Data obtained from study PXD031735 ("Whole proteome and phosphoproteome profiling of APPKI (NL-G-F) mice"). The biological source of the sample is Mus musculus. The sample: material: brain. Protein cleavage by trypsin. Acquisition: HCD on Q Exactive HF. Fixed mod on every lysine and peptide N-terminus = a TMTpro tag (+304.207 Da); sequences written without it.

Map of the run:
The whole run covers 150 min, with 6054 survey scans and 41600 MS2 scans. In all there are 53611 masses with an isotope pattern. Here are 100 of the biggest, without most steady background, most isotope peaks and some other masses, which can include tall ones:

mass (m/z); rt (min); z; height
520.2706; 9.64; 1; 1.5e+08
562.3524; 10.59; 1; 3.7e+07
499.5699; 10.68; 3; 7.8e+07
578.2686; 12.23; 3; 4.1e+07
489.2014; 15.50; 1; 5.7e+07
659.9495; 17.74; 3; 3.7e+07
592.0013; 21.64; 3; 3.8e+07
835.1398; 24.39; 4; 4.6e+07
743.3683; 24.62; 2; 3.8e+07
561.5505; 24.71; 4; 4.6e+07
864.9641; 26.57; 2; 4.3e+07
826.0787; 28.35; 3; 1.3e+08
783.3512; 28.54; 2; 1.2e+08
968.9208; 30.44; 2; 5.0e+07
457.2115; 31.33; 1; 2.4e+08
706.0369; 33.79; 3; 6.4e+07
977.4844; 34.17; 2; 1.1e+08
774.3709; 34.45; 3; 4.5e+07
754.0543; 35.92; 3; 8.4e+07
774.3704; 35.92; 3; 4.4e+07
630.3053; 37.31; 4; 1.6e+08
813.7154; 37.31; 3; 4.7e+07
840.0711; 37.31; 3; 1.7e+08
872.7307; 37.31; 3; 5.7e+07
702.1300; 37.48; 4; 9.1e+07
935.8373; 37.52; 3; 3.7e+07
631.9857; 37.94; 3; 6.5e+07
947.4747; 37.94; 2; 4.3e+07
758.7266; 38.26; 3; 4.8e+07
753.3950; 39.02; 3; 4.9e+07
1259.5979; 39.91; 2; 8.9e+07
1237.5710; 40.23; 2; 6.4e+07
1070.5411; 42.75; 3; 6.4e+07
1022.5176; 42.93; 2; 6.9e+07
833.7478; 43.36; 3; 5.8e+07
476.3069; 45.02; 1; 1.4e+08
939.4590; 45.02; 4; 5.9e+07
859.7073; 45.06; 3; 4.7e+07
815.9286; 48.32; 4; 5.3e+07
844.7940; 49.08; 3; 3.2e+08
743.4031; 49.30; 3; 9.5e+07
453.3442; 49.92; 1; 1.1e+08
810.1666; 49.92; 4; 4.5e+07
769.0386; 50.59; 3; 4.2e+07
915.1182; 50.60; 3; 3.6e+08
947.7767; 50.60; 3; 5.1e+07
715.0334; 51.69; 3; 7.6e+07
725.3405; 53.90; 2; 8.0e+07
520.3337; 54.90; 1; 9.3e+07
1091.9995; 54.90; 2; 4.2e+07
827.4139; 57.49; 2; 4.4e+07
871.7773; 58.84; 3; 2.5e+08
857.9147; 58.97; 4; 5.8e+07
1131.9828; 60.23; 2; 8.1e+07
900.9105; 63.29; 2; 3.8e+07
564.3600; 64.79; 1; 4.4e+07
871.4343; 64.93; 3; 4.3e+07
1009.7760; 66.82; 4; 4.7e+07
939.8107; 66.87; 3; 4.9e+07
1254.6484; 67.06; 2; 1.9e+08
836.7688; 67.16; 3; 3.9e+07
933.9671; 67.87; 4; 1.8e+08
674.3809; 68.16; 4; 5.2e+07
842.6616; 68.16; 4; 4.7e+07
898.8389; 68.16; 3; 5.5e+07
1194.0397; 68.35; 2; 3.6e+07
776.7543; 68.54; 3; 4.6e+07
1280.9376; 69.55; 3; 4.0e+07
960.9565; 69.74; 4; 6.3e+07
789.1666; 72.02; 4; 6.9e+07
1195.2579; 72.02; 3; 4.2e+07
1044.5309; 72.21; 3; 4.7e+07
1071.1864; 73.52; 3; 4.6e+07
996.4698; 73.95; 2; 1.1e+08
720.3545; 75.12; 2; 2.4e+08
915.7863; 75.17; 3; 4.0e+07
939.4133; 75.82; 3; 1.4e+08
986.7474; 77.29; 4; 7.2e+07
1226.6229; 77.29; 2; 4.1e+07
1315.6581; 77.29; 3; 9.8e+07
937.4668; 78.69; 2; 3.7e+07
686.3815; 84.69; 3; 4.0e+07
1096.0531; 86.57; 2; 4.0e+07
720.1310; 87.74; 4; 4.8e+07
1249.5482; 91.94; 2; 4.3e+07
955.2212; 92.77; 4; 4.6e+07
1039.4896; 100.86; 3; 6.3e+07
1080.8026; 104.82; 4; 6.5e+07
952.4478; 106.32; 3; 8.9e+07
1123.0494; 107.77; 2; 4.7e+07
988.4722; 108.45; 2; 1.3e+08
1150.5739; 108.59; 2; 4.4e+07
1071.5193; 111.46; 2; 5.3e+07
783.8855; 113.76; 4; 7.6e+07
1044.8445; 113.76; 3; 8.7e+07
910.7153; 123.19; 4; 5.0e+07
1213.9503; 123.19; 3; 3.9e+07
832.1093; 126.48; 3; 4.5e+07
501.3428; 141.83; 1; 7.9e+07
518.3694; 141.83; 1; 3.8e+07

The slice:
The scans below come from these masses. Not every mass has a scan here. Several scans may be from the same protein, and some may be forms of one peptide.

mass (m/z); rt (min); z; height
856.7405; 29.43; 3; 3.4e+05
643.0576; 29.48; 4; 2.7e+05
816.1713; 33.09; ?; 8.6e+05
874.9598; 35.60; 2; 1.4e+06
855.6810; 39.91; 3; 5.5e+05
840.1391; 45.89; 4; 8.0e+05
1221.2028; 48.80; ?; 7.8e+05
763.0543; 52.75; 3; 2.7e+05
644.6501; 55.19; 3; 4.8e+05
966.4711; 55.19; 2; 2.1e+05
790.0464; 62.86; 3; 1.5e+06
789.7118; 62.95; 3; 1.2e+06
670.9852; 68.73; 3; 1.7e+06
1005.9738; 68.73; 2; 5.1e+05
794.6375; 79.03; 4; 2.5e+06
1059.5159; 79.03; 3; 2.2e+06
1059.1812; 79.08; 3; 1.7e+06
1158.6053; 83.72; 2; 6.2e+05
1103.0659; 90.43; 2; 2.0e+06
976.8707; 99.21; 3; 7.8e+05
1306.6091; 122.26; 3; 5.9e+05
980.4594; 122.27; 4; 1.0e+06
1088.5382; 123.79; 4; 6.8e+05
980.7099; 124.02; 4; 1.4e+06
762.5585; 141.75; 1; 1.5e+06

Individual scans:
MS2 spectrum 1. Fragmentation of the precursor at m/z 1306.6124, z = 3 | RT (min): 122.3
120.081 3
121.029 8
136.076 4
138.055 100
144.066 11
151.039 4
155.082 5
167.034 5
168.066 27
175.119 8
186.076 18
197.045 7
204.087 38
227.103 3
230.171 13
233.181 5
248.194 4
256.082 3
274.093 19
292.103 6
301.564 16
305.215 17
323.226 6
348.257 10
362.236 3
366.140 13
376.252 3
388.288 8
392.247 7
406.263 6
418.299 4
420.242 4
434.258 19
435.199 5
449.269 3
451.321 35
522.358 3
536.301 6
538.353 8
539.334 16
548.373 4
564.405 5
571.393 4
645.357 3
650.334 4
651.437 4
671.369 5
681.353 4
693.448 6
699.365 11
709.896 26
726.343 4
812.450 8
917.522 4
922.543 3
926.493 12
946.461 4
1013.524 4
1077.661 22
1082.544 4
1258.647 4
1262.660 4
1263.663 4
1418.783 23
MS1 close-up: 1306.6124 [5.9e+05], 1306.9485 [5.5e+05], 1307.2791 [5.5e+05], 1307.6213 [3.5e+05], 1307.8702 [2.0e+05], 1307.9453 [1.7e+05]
Best hit: SGSYLNSS(+79.97)INS(+79.97)AWSEHSLDPEDIRDELK
Match confidence: very low, 25%
Close rivals: SGSYLNSS(+79.97)INSAWS(+79.97)EHSLDPEDIRDELK - very low, 20%; SGSYLNSS(+79.97)INSAWSEHS(+79.97)LDPEDIRDELK - very low, 20%; SGSYLNSSINS(+79.97)AWS(+79.97)EHSLDPEDIRDELK - very low, 10%; none of these - very low, 25%
Interpreted peaks, assuming the first:
136.076,imm Y
305.215,cleaved tag
392.247,b1
449.269,b2
451.321,y1
536.301,b3
539.334,y6^2
564.405,y2
671.369,a4
681.353,b4-H2O
693.448,y3
699.365,b4
709.896,y9^2
726.343,internal PEDIRD
812.450,b5
926.493,b6
1013.524,b7
1077.661,y6
1082.544,b8-H3PO4
1418.783,y9

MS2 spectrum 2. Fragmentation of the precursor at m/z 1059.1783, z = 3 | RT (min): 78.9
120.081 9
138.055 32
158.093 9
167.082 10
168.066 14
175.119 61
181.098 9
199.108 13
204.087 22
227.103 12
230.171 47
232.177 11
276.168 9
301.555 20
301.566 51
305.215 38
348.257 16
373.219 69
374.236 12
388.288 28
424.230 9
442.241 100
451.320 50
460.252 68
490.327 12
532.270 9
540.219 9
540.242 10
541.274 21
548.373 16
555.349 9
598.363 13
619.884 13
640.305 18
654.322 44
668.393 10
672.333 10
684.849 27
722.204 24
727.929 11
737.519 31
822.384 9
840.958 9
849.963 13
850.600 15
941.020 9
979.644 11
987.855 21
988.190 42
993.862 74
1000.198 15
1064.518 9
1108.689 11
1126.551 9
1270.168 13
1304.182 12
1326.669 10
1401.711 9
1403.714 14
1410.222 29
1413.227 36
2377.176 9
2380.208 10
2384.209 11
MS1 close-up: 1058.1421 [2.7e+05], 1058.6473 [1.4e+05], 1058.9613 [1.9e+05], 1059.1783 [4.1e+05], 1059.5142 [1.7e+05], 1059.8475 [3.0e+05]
Best hit: KLEESAS(+79.97)FESLSPSSRPDS(+79.97)PTR
Match confidence: moderate, 65%
Close rivals: KLEES(+79.97)ASFESLSPSSRPDS(+79.97)PTR - very low, 10%; KLEESAS(+79.97)FESLSPSS(+79.97)RPDSPTR - very low, 10%; KLEESAS(+79.97)FESLSPS(+79.97)SRPDSPTR - very low, 10%
Interpreted peaks, assuming the first:
120.081,imm F
158.093,y1-NH3
175.119,y1
276.168,y2
305.215,cleaved tag
373.219,y3
442.241,y4-H3PO4
490.327,b3^2
540.219,y4
541.274,y10-H3PO4^2
598.363,b5^2
640.305,internal PSSRPD
654.322,y6-H3PO4
668.393,b7-H3PO4^2
684.849,y13-H3PO4^2
737.519,b1
849.963,b10-H3PO4^2
850.600,b2
979.644,b3
1108.689,b4
1401.711,b20-H3PO4^2

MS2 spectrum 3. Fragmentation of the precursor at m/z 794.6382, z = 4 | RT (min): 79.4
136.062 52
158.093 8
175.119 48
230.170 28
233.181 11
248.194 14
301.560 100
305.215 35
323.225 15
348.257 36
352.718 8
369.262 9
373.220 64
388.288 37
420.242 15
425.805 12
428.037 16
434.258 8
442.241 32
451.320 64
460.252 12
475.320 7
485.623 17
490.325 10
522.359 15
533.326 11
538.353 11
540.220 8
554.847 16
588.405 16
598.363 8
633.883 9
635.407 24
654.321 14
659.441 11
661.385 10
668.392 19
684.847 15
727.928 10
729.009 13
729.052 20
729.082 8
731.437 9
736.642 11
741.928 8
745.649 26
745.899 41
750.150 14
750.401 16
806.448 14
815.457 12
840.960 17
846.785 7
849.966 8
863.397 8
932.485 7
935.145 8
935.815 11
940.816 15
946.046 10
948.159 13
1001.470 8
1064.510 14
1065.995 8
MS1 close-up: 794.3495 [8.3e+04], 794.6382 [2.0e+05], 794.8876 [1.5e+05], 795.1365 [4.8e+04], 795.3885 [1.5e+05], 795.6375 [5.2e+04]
Best hit: KLEESAS(+79.97)FESLSPSSRPDS(+79.97)PTR
Match confidence: high, 95%
Interpreted peaks:
158.093,y1-NH3
175.119,y1
305.215,cleaved tag
369.262,b1^2
373.220,y3
425.805,b2^2
442.241,y4-H3PO4
490.325,b3^2
540.220,y4
554.847,b4^2
598.363,b5^2
633.883,b6^2
654.321,y6-H3PO4
668.392,b7-H3PO4^2
684.847,y13-H3PO4^2
741.928,b8-H3PO4^2
806.448,b9-H3PO4^2
849.966,b10-H3PO4^2

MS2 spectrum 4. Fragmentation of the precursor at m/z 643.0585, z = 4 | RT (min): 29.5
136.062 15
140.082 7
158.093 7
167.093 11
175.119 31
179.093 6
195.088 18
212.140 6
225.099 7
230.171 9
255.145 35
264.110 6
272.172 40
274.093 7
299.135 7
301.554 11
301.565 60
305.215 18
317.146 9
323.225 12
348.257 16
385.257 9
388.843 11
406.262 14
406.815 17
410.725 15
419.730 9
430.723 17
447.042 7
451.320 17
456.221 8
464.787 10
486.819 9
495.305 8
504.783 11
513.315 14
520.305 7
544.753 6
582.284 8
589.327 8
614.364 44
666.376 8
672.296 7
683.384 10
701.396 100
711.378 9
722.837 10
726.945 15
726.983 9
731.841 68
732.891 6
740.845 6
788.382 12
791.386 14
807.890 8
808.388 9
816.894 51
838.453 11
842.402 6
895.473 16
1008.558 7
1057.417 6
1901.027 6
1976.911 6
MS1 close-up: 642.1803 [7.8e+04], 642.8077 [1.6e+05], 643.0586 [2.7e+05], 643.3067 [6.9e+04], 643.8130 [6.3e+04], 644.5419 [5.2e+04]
Best hit: TNS(+79.97)SDSERSPDLGHSTQIPR selected as M+1
Match confidence: moderate, 65%
Close rivals: TNSS(+79.97)DSERSPDLGHSTQIPR selected as M+1 - very low, 20%; TNSSDS(+79.97)ERSPDLGHSTQIPR selected as M+1 - very low, 10%
Interpreted peaks, assuming the first:
158.093,y1-NH3
167.093,internal GH-CO
175.119,y1
195.088,internal GH
225.099,internal HS
255.145,y2-NH3
272.172,y2
299.135,internal STQ-H2O
305.215,cleaved tag
317.146,internal STQ
385.257,y3
406.262,b1
410.725,y7-H2O^2
419.730,y7^2
456.221,internal RSPD
495.305,y4-H2O
504.783,y9^2
513.315,y4
520.305,b2
582.284,b8-H3PO4^2
589.327,b3-H3PO4
614.364,y5
683.384,y6-H2O
701.396,y6
731.841,b11-H3PO4^2
788.382,b12-H3PO4^2
791.386,b5-H3PO4
816.894,b13-H3PO4^2
838.453,y7
895.473,y8
1008.558,y9

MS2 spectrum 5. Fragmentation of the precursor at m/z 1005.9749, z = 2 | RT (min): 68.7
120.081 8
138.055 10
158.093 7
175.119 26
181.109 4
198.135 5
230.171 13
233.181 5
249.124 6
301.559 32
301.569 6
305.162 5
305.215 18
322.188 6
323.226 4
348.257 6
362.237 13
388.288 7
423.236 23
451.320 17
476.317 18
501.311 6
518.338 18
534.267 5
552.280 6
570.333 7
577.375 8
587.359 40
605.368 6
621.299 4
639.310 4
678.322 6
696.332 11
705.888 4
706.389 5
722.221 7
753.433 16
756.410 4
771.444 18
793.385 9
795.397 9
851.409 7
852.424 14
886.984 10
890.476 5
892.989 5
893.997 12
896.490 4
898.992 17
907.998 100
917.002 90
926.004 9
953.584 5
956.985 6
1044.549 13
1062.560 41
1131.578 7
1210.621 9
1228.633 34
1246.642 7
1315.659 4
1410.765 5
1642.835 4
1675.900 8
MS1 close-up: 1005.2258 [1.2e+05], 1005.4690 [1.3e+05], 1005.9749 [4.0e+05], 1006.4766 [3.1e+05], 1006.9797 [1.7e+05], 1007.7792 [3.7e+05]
Best hit: GRS(+79.97)PS(+79.97)PLGVGSETFR
Match confidence: very high, 99%
Interpreted peaks:
120.081,imm F
158.093,y1-NH3
175.119,y1
305.162,y2-NH3
305.215,cleaved tag
322.188,y2
362.237,b1
423.236,y3
501.311,b2-NH3
518.338,b2
534.267,y4-H2O
552.280,y4
587.359,b3-H3PO4
621.299,y5-H2O
639.310,y5
678.322,y6-H2O
696.332,y6
795.397,y7
851.409,b5-H3PO4
852.424,y8
956.985,precursor-H3PO4^2
1044.549,y10-H2O
1062.560,y10
1131.578,y11-H3PO4
1228.633,y12-H3PO4

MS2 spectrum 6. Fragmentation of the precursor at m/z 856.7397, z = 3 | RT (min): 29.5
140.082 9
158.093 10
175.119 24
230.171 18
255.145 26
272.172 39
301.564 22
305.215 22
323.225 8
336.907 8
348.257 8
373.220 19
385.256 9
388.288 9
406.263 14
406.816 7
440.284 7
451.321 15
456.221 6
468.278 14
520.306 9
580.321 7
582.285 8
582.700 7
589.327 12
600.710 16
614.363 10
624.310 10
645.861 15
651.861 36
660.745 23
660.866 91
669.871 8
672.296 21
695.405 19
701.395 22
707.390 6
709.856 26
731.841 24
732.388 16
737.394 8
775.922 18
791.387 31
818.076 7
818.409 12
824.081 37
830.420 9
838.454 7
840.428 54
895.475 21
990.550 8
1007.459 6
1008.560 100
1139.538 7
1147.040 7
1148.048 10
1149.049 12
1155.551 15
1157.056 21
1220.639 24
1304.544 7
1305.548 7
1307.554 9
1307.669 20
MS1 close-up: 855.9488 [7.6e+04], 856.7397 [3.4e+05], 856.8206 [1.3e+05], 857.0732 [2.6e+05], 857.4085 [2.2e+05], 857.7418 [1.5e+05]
Best hit: TNS(+79.97)SDSERSPDLGHSTQIPR
Match confidence: moderate, 70%
Close rivals: TNSS(+79.97)DSERSPDLGHSTQIPR - very low, 25%
Interpreted peaks, assuming the first:
158.093,y1-NH3
175.119,y1
255.145,y2-NH3
272.172,y2
305.215,cleaved tag
385.256,y3
406.263,b1
456.221,internal RSPD
520.306,b2
582.285,b8-H3PO4^2
589.327,b3-H3PO4
614.363,y5
701.395,y6
731.841,b11-H3PO4^2
732.388,y13^2
791.387,b5-H3PO4
824.081,precursor-H3PO4^3
838.454,y7
840.428,y15^2
895.475,y8
990.550,y9-H2O
1007.459,b7-H3PO4
1008.560,y9
1220.639,y11
1307.669,y12

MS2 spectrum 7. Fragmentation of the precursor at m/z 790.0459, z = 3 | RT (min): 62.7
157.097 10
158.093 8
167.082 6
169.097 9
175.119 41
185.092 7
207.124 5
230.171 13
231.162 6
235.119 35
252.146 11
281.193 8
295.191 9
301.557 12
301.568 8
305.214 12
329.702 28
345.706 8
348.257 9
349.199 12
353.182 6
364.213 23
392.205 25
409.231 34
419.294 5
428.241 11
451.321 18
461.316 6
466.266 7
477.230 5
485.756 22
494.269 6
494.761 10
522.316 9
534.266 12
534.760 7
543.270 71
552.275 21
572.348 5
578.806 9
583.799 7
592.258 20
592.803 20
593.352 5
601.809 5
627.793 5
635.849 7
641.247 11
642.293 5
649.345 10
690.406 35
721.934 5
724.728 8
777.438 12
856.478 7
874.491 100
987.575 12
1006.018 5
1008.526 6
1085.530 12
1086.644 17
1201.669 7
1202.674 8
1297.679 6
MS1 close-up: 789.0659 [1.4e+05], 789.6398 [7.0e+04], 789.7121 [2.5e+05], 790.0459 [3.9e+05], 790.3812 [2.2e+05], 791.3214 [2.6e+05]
Best hit: RQS(+79.97)S(+79.97)QDDVLPSPALPHR selected as M+1
Match confidence: very high, 99%
Interpreted peaks:
157.097,internal PS-CO
158.093,y1-NH3
167.082,internal PS-H2O
169.097,internal PA
175.119,y1
185.092,internal PS
207.124,internal PH-CO
231.162,b1^2
235.119,internal PH
295.191,b2^2
305.214,cleaved tag
329.702,b3-H3PO4^2
345.706,y6^2
353.182,internal PSPA
392.205,y3-NH3
409.231,y3
461.316,b1
466.266,internal PSPAL
477.230,b5-H3PO4^2
522.316,y4
572.348,b2-NH3
592.258,b7-H3PO4^2
593.352,y5
641.247,b7^2
690.406,y6
777.438,y7
856.478,y8-H2O
874.491,y8
987.575,y9
1086.644,y10
1201.669,y11
1202.674,y11 isotope

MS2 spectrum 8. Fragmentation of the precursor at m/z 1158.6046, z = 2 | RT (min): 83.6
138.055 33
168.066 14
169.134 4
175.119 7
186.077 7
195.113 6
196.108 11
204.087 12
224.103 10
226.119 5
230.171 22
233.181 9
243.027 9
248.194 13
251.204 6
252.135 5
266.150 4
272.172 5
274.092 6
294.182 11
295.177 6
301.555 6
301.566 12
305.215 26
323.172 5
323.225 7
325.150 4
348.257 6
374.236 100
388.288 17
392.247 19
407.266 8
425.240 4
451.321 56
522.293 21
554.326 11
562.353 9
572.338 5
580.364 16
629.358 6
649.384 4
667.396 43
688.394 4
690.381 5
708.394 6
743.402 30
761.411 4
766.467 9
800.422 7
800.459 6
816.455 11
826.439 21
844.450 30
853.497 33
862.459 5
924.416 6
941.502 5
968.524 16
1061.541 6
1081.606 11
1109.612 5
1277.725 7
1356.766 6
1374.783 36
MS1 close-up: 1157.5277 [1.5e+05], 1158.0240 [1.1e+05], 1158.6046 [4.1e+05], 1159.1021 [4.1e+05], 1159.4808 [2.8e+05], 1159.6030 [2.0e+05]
Best hit: S(+79.97)PTGNTPPVIDSVSEK
Match confidence: low, 40%
Close rivals: SPT(+79.97)GNTPPVIDSVSEK - low, 40%; SPTGNT(+79.97)PPVIDSVSEK - very low, 15%
Interpreted peaks, assuming the first:
294.182,internal PPV
305.215,cleaved tag
407.266,internal PPVI
425.240,internal PVID
451.321,y1
522.293,internal PPVID
562.353,y2-H2O
572.338,b3-H3PO4
580.364,y2
629.358,b4-H3PO4
649.384,y3-H2O
667.396,y3
743.402,b5-H3PO4
766.467,y4
844.450,b6-H3PO4
853.497,y5
924.416,b6-H2O
941.502,b7-H3PO4
968.524,y6
1081.606,y7
1109.612,precursor-H3PO4^2
1277.725,y9
1356.766,y10-H2O
1374.783,y10

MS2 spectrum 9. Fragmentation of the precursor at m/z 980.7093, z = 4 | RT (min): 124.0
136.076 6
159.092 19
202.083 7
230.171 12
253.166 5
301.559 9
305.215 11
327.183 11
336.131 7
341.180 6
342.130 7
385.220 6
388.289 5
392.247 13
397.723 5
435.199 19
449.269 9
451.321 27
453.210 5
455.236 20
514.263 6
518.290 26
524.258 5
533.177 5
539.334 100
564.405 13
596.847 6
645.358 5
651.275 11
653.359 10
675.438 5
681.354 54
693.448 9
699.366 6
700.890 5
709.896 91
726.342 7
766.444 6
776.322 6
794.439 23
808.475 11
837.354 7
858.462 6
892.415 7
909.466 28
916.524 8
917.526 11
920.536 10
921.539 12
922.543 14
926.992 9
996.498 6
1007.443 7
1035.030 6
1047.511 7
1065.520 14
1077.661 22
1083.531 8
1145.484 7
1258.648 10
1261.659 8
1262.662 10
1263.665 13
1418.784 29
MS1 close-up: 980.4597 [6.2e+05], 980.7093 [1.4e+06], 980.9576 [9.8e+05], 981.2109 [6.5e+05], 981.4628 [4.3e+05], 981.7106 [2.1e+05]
Best hit: SGS(+79.97)YLNSSINSAWSEHS(+79.97)LDPEDIRDELK selected as M+2
Match confidence: high, 95%
Interpreted peaks:
136.076,imm Y
159.092,imm W
202.083,internal NS
305.215,cleaved tag
342.130,internal DPE
385.220,internal DIR
392.247,b1
449.269,b2
451.321,y1
514.263,internal EDIR
518.290,b3-H3PO4
533.177,internal HS(+79.97)LD
539.334,y6^2
564.405,y2
596.847,y7^2
675.438,y3-H2O
681.354,b4-H3PO4
693.448,y3
700.890,y9-H2O^2
709.896,y9^2
726.342,internal PEDIRD
794.439,b5-H3PO4
808.475,y4
858.462,y12-H3PO4^2
892.415,b5
926.992,y13-H3PO4^2
1035.030,y15-H3PO4^2
1077.661,y6
1418.784,y9

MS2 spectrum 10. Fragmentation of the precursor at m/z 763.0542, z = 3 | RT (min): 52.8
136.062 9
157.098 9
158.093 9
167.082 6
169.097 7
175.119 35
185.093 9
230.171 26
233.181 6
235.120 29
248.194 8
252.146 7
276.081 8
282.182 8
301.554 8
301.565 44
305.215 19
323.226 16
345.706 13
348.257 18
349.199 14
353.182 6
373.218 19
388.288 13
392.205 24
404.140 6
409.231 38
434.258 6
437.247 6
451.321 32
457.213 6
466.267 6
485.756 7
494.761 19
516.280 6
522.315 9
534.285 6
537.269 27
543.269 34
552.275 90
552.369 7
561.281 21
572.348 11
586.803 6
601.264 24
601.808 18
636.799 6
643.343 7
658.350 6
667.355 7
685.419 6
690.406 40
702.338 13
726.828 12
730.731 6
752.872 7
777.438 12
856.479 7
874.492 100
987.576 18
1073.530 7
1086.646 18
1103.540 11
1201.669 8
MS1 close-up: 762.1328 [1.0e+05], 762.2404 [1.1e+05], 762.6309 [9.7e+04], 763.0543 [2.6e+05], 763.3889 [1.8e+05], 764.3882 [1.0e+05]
Best hit: RQSS(+79.97)QDDVLPSPALPHR
Match confidence: moderate, 70%
Close rivals: RQS(+79.97)SQDDVLPSPALPHR - very low, 25%
Interpreted peaks, assuming the first:
157.098,internal PS-CO
158.093,y1-NH3
167.082,internal PS-H2O
169.097,internal PA
175.119,y1
185.093,internal PS
235.120,internal PH
282.182,internal PAL
305.215,cleaved tag
345.706,y6^2
353.182,internal PSPA
373.218,b4-H3PO4^2
392.205,y3-NH3
409.231,y3
437.247,b5-H3PO4^2
466.267,internal PSPAL
494.761,b6-H3PO4^2
522.315,y4
552.275,b7-H3PO4^2
572.348,b2-NH3
601.264,b7^2
601.808,b8-H3PO4^2
658.350,b9-H3PO4^2
690.406,y6
777.438,y7
856.479,y8-H2O
874.492,y8
987.576,y9
1086.646,y10
1103.540,b7-H3PO4
1201.669,y11

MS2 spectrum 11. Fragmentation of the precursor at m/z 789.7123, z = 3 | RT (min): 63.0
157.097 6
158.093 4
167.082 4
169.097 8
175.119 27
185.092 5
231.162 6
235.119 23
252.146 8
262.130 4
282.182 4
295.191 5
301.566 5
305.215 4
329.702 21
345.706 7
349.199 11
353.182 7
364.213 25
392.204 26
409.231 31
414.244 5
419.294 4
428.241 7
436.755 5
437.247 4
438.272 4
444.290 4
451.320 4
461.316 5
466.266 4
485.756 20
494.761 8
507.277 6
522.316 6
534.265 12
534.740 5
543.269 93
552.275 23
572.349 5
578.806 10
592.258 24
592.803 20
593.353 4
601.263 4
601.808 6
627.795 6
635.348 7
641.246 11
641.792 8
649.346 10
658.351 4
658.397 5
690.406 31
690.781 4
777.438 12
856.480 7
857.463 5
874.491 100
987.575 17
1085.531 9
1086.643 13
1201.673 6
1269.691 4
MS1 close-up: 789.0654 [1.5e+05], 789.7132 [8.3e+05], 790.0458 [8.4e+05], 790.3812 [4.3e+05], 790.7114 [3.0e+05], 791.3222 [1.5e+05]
Best hit: RQS(+79.97)S(+79.97)QDDVLPSPALPHR
Match confidence: very high, 99%
Interpreted peaks:
157.097,internal PS-CO
158.093,y1-NH3
167.082,internal PS-H2O
169.097,internal PA
175.119,y1
185.092,internal PS
231.162,b1^2
235.119,internal PH
282.182,internal PAL
295.191,b2^2
305.215,cleaved tag
329.702,b3-H3PO4^2
345.706,y6^2
353.182,internal PSPA
392.204,y3-NH3
409.231,y3
461.316,b1
466.266,internal PSPAL
522.316,y4
534.740,b6-H3PO4^2
572.349,b2-NH3
592.258,b7-H3PO4^2
593.353,y5
641.246,b7^2
641.792,b8-H3PO4^2
658.397,b3-H3PO4
690.406,y6
690.781,b8^2
777.438,y7
856.480,y8-H2O
857.463,y8-NH3
874.491,y8
987.575,y9
1086.643,y10
1201.673,y11

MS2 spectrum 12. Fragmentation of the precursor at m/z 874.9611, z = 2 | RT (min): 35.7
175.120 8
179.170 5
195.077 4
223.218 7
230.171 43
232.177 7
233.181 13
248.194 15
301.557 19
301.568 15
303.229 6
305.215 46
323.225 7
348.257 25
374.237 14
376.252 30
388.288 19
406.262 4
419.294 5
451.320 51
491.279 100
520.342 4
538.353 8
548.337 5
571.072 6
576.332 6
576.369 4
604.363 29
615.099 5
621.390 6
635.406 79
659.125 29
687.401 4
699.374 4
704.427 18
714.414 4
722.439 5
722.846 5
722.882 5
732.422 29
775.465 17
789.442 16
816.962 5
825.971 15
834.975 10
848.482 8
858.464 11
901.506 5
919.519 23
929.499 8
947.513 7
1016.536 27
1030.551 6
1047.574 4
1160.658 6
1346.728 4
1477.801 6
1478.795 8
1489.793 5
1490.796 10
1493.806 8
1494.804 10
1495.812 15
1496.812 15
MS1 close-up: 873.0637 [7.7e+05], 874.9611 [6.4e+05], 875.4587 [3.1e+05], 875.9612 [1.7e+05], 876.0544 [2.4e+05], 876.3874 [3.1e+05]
Best hit: ADLQGSAS(+79.97)PSK
Match confidence: very high, 98%
Interpreted peaks:
305.215,cleaved tag
348.257,a1
376.252,b1
451.320,y1
491.279,b2
520.342,y2-H2O
538.353,y2
576.369,a3
604.363,b3
635.406,y3
704.427,y4-H3PO4
714.414,b4-H2O
732.422,b4
775.465,y5-H3PO4
789.442,b5
825.971,precursor-H3PO4^2
858.464,b6-H2O
919.519,y7-H3PO4
929.499,b7-H2O
947.513,b7
1016.536,b8-H3PO4
1047.574,y8-H3PO4
1160.658,y9-H3PO4

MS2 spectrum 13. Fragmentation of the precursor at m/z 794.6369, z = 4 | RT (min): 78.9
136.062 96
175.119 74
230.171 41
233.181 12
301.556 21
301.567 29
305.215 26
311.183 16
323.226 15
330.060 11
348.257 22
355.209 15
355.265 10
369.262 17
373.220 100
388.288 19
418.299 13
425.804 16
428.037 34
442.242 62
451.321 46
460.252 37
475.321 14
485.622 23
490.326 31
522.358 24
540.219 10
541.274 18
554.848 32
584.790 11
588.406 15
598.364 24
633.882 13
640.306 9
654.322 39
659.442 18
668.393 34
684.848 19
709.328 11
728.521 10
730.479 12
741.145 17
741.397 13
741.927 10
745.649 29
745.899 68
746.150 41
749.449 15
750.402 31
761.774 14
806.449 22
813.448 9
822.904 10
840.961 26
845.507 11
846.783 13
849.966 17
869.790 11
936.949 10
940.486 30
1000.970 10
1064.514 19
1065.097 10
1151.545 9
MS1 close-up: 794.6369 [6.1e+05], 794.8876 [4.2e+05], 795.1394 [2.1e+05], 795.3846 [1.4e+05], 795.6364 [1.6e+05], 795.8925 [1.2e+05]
Same precursor as scan 3. Recurring here: scan 3's b2^2, b3^2, b4^2, b5^2, b6^2, y1, y3 and y4.
Best hit: KLEESAS(+79.97)FESLSPSSRPDS(+79.97)PTR
Match confidence: high, 95%
Interpreted peaks:
175.119,y1
305.215,cleaved tag
355.209,y3-H2O
369.262,b1^2
373.220,y3
425.804,b2^2
442.242,y4-H3PO4
490.326,b3^2
540.219,y4
541.274,y10-H3PO4^2
554.848,b4^2
584.790,y11-H3PO4^2
598.364,b5^2
633.882,b6^2
640.306,internal PSSRPD
654.322,y6-H3PO4
668.393,b7-H3PO4^2
684.848,y13-H3PO4^2
741.927,b8-H3PO4^2
806.449,b9-H3PO4^2
822.904,y15-H3PO4^2
849.966,b10-H3PO4^2

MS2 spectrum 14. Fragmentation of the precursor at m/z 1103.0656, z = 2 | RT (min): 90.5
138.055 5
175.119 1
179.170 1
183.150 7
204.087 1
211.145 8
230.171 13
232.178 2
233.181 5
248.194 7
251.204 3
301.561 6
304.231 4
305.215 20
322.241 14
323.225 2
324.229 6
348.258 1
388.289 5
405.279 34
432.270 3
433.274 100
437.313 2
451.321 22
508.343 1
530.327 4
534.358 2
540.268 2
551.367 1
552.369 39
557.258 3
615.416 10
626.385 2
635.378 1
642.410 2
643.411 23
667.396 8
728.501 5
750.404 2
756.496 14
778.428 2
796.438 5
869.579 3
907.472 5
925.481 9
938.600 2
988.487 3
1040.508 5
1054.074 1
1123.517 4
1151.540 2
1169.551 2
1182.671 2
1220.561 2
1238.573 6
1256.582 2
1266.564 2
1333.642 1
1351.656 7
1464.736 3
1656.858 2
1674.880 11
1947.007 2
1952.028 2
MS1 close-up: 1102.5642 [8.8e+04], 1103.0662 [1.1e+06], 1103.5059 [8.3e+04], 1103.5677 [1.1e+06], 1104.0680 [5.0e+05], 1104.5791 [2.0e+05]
Best hit: QPLLLS(+79.97)EDEEDTK
Match confidence: very high, 99%
Interpreted peaks:
183.150,internal PL-CO
211.145,internal PL
305.215,cleaved tag
324.229,internal PLL
405.279,a1
433.274,b1
437.313,internal PLLL
451.321,y1
530.327,b2
534.358,y2-H2O
552.369,y2
615.416,a3
626.385,b3-NH3
643.411,b3
667.396,y3
728.501,a4
756.496,b4
778.428,y4-H2O
796.438,y4
869.579,b5
907.472,y5-H2O
925.481,y5
938.600,b6-H3PO4
1040.508,y6
1054.074,precursor-H3PO4^2
1151.540,y7-H2O
1169.551,y7
1182.671,b8-H3PO4
1238.573,y8-H3PO4
1351.656,y9-H3PO4
1464.736,y10-H3PO4
1674.880,y12-H3PO4

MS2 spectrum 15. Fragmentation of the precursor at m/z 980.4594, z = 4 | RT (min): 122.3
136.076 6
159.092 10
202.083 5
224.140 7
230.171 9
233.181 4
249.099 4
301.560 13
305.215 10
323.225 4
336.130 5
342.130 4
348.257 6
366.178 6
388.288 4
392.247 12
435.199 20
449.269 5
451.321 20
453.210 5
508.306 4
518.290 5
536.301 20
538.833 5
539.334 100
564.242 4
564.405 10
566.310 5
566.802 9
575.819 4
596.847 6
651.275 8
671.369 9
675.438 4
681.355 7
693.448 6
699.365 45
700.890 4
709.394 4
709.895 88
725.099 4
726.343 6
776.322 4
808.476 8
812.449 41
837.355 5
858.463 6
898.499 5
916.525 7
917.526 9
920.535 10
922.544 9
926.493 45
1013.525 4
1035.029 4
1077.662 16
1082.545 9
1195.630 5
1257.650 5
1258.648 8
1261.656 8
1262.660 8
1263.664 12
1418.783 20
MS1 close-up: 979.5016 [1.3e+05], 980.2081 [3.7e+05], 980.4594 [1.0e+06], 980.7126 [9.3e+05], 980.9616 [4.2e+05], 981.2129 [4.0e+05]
Best hit: SGSYLNSS(+79.97)INSAWSEHS(+79.97)LDPEDIRDELK selected as M+1
Match confidence: low, 50%
Close rivals: SGSYLNSSINS(+79.97)AWSEHS(+79.97)LDPEDIRDELK selected as M+1 - very low, 25%; SGSYLNSS(+79.97)INSAWS(+79.97)EHSLDPEDIRDELK selected as M+1 - very low, 10%
Interpreted peaks, assuming the first:
136.076,imm Y
159.092,imm W
202.083,internal NS
305.215,cleaved tag
342.130,internal DPE
392.247,b1
449.269,b2
451.321,y1
508.306,a3
518.290,b3-H2O
536.301,b3
539.334,y6^2
564.405,y2
596.847,y7^2
671.369,a4
675.438,y3-H2O
681.355,b4-H2O
693.448,y3
699.365,b4
700.890,y9-H2O^2
709.895,y9^2
726.343,internal PEDIRD
808.476,y4
812.449,b5
858.463,y12-H3PO4^2
898.499,a6
926.493,b6
1013.525,b7
1035.029,y15-H3PO4^2
1077.662,y6
1082.545,b8-H3PO4
1195.630,b9-H3PO4
1418.783,y9

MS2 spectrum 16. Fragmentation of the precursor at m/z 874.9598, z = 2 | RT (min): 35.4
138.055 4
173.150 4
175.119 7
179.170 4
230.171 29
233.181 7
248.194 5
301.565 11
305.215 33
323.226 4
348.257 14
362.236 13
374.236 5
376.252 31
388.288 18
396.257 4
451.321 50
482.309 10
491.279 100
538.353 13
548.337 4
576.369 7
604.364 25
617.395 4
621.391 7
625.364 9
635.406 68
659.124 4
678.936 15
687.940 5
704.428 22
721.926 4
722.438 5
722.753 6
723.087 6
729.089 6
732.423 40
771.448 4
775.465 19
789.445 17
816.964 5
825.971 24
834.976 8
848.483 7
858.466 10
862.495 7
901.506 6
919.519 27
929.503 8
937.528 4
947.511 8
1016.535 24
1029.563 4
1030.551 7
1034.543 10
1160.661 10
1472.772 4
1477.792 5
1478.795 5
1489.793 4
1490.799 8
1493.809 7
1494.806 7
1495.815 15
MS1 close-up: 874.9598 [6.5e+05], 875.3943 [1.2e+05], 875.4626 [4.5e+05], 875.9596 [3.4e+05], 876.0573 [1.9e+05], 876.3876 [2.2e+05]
Same precursor as scan 12 and at about the same time. Recurring here: that scan's b2, b3, b4, b5, b7, y1, y2 and y3.
Best hit: ADLQGSAS(+79.97)PSK
Match confidence: very high, 98%
Interpreted peaks:
305.215,cleaved tag
348.257,a1
376.252,b1
451.321,y1
491.279,b2
538.353,y2
576.369,a3
604.364,b3
617.395,y3-H2O
635.406,y3
704.428,y4-H3PO4
732.423,b4
775.465,y5-H3PO4
789.445,b5
825.971,precursor-H3PO4^2
858.466,b6-H2O
862.495,y6-H3PO4
919.519,y7-H3PO4
929.503,b7-H2O
947.511,b7
1016.535,b8-H3PO4
1160.661,y9-H3PO4

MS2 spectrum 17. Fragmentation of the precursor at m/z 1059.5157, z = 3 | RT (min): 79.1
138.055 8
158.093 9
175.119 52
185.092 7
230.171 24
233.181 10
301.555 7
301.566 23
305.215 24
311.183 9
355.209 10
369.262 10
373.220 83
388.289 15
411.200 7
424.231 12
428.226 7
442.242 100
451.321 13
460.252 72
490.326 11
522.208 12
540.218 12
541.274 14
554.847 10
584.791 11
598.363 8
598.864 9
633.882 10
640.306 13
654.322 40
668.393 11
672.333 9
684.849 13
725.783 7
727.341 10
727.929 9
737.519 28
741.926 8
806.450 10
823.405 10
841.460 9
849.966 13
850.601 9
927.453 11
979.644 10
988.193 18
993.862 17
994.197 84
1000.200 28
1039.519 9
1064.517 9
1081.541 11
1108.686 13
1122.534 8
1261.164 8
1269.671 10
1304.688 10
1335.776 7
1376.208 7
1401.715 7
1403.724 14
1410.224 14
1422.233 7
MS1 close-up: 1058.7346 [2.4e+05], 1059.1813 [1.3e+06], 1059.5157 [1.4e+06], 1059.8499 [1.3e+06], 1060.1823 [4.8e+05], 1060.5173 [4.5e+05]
Best hit: KLEESAS(+79.97)FESLSPSSRPDS(+79.97)PTR selected as M+1
Match confidence: high, 95%
Interpreted peaks:
158.093,y1-NH3
175.119,y1
185.092,internal SP
305.215,cleaved tag
355.209,y3-H2O
369.262,b1^2
373.220,y3
428.226,internal PSSR
442.242,y4-H3PO4
490.326,b3^2
522.208,y4-H2O
540.218,y4
541.274,y10-H3PO4^2
554.847,b4^2
584.791,y11-H3PO4^2
598.363,b5^2
598.864,b5^2 isotope
633.882,b6^2
640.306,internal PSSRPD
654.322,y6-H3PO4
668.393,b7-H3PO4^2
684.849,y13-H3PO4^2
737.519,b1
741.926,b8-H3PO4^2
806.450,b9-H3PO4^2
849.966,b10-H3PO4^2
850.601,b2
979.644,b3
1081.541,y10-H3PO4
1108.686,b4
1269.671,b18-H3PO4^2
1335.776,b7-H3PO4

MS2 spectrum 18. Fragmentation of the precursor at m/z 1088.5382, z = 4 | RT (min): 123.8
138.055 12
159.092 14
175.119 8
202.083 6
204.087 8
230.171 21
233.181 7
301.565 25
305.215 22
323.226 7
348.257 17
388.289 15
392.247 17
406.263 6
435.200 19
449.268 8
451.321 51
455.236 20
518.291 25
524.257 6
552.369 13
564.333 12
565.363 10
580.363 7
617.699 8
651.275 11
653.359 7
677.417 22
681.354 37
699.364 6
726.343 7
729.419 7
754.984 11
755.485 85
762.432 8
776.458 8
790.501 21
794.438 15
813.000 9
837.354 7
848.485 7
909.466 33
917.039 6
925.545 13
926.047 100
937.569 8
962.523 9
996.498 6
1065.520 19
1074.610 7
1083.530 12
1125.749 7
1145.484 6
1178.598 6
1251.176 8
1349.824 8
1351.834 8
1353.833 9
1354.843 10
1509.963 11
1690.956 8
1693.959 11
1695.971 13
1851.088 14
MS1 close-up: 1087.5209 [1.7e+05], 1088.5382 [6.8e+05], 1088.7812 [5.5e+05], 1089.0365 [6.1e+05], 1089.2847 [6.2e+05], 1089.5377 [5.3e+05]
Best hit: SGS(+79.97)YLNSSINSAWSEHS(+79.97)LDPEDIRDELKK selected as M+1
Match confidence: very low, 35%
Close rivals: SGSYLNSSINS(+79.97)AWSEHS(+79.97)LDPEDIRDELKK selected as M+1 - very low, 20%; SGSYLNSS(+79.97)INSAWSEHS(+79.97)LDPEDIRDELKK selected as M+1 - very low, 10%; SGS(+79.97)YLNSSINSAWS(+79.97)EHSLDPEDIRDELKK selected as M+1 - very low, 5%; none of these - very low, 30%
Interpreted peaks, assuming the first:
159.092,imm W
202.083,internal NS
305.215,cleaved tag
392.247,b1
449.268,b2
451.321,y1
518.291,b3-H3PO4
617.699,y10^3
681.354,b4-H3PO4
726.343,internal PEDIRD
755.485,y7^2
794.438,b5-H3PO4
813.000,y8^2
917.039,y10-H2O^2
926.047,y10^2
1074.610,y13-H3PO4^2
1125.749,y4
1251.176,y16-H3PO4^2
1509.963,y7
1851.088,y10

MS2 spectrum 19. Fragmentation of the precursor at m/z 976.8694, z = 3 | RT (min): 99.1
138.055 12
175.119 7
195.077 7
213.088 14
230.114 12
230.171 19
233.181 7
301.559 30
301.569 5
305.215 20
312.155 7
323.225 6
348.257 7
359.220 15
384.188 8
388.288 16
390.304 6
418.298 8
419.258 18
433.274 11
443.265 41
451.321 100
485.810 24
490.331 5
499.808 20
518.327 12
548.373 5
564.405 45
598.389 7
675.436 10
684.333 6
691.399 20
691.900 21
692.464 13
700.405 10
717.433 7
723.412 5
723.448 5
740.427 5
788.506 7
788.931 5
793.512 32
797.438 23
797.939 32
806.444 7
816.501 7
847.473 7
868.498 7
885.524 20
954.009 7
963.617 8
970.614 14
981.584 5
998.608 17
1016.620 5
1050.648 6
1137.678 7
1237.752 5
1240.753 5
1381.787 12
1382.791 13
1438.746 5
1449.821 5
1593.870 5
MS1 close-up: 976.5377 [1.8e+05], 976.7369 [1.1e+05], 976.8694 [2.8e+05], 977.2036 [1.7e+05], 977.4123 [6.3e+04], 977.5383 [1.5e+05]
Best hit: QQRVS(+79.97)LPTANPDVSSGITQIK selected as M+1
Match confidence: very high, 99%
Interpreted peaks:
213.088,internal PD
230.114,internal TQ
305.215,cleaved tag
312.155,internal PDV
359.220,b3^2
384.188,internal PTAN
433.274,b1
443.265,b5-H3PO4^2
451.321,y1
499.808,b6-H3PO4^2
564.405,y2
675.436,y3-NH3
691.399,b10-H3PO4^2
691.900,b10-H3PO4^2 isotope
692.464,y3
700.405,b3-NH3
717.433,b3
788.506,a4
793.512,y4
797.438,b12-H3PO4^2
797.939,b12-H3PO4^2 isotope
816.501,b4
885.524,b5-H3PO4
963.617,y6
998.608,b6-H3PO4
1050.648,y7
1137.678,y8
1381.787,b10-H3PO4
1382.791,b10-H3PO4 isotope
1593.870,b12-H3PO4

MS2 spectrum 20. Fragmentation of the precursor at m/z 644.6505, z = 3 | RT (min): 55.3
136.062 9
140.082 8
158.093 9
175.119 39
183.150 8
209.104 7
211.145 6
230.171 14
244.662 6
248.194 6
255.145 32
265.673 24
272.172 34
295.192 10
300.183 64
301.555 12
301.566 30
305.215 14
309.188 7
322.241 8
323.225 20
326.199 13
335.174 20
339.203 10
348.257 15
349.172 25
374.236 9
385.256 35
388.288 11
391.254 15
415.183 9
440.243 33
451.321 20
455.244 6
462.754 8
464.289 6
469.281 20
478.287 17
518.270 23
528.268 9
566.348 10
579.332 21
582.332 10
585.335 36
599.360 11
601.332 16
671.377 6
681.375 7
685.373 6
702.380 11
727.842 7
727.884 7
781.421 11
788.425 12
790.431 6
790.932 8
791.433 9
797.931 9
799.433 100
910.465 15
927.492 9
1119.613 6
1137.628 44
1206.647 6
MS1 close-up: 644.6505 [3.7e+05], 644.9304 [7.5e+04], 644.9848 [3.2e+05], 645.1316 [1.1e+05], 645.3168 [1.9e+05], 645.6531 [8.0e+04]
Best hit: S(+79.97)RS(+79.97)PLQPTSEIPR
Match confidence: very high, 99%
Interpreted peaks:
158.093,y1-NH3
175.119,y1
183.150,internal PL-CO
211.145,internal PL
255.145,y2-NH3
265.673,b2-H3PO4^2
272.172,y2
305.215,cleaved tag
339.203,internal PLQ
349.172,b3-H3PO4^2
385.256,y3
415.183,internal PTSE
455.244,y8-H2O^2
518.270,b6-H3PO4^2
528.268,internal PTSEI
601.332,y5
702.380,y6
781.421,y7-H2O
799.433,y7
910.465,y8-NH3
927.492,y8
1119.613,y10-H2O
1137.628,y10
1206.647,y11-H3PO4

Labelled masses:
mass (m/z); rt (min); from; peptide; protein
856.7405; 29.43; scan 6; TNS(+79.97)SDSERSPDLGHSTQIPR (site uncertain); Pacs1
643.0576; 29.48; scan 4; TNS(+79.97)SDSERSPDLGHSTQIPR selected as M+1 (site uncertain); Pacs1
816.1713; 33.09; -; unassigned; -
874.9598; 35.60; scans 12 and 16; ADLQGSAS(+79.97)PSK; Pacs1
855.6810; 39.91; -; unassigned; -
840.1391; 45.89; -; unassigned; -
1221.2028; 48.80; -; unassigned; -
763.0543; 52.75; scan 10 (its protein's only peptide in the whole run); RQSS(+79.97)QDDVLPSPALPHR (site uncertain); Cacna1d (rests on one peptide)
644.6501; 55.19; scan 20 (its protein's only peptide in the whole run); S(+79.97)RS(+79.97)PLQPTSEIPR; Rlim (rests on one peptide)
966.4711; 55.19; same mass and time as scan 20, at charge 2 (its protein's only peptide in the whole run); S(+79.97)RS(+79.97)PLQPTSEIPR; Rlim (rests on one peptide)
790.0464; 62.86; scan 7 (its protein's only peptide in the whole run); RQS(+79.97)S(+79.97)QDDVLPSPALPHR selected as M+1; Cacna1d (rests on one peptide)
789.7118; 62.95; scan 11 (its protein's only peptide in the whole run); RQS(+79.97)S(+79.97)QDDVLPSPALPHR; Cacna1d (rests on one peptide)
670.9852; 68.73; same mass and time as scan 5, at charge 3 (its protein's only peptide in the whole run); GRS(+79.97)PS(+79.97)PLGVGSETFR; Mtcl1 (rests on one peptide)
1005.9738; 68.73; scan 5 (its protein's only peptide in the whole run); GRS(+79.97)PS(+79.97)PLGVGSETFR; Mtcl1 (rests on one peptide)
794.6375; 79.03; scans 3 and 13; KLEESAS(+79.97)FESLSPSSRPDS(+79.97)PTR; Apc
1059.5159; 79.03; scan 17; KLEESAS(+79.97)FESLSPSSRPDS(+79.97)PTR selected as M+1; Apc
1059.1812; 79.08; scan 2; KLEESAS(+79.97)FESLSPSSRPDS(+79.97)PTR (site uncertain); Apc
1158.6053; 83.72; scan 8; S(+79.97)PTGNTPPVIDSVSEK (site uncertain); Apc
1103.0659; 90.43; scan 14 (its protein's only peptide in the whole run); QPLLLS(+79.97)EDEEDTK; Eif3c (rests on one peptide)
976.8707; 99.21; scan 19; QQRVS(+79.97)LPTANPDVSSGITQIK selected as M+1; Gpr158
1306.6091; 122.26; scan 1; SGSYLNSS(+79.97)INS(+79.97)AWSEHSLDPEDIRDELK (only a guess); Gpr158, if the peptide is right
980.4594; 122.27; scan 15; SGSYLNSS(+79.97)INSAWSEHS(+79.97)LDPEDIRDELK selected as M+1 (site uncertain); Gpr158
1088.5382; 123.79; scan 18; SGS(+79.97)YLNSSINSAWSEHS(+79.97)LDPEDIRDELKK selected as M+1 (only a guess); Gpr158, if the peptide is right
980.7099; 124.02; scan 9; SGS(+79.97)YLNSSINSAWSEHS(+79.97)LDPEDIRDELK selected as M+2; Gpr158
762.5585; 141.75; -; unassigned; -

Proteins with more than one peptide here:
- Scans 2, 3, 8, 13 and 17: 2 peptides of Adenomatous polyposis coli protein (Apc, Q61315). These scans cover residues 2455-2476 and 2674-2689 of its 2845 residues.
- Scans 4, 6, 12 and 16: 2 peptides of Phosphofurin acidic cluster sorting protein 1 (Pacs1, Q8K212). These scans cover residues 486-496 and 524-543 of its 961 residues.
- Scans 9, 15 and 19: 2 peptides of Metabotropic glycine receptor (Gpr158, Q8C419). These scans cover residues 692-719 and 972-992 of its 1200 residues. Scans 1 and 18 may belong here too.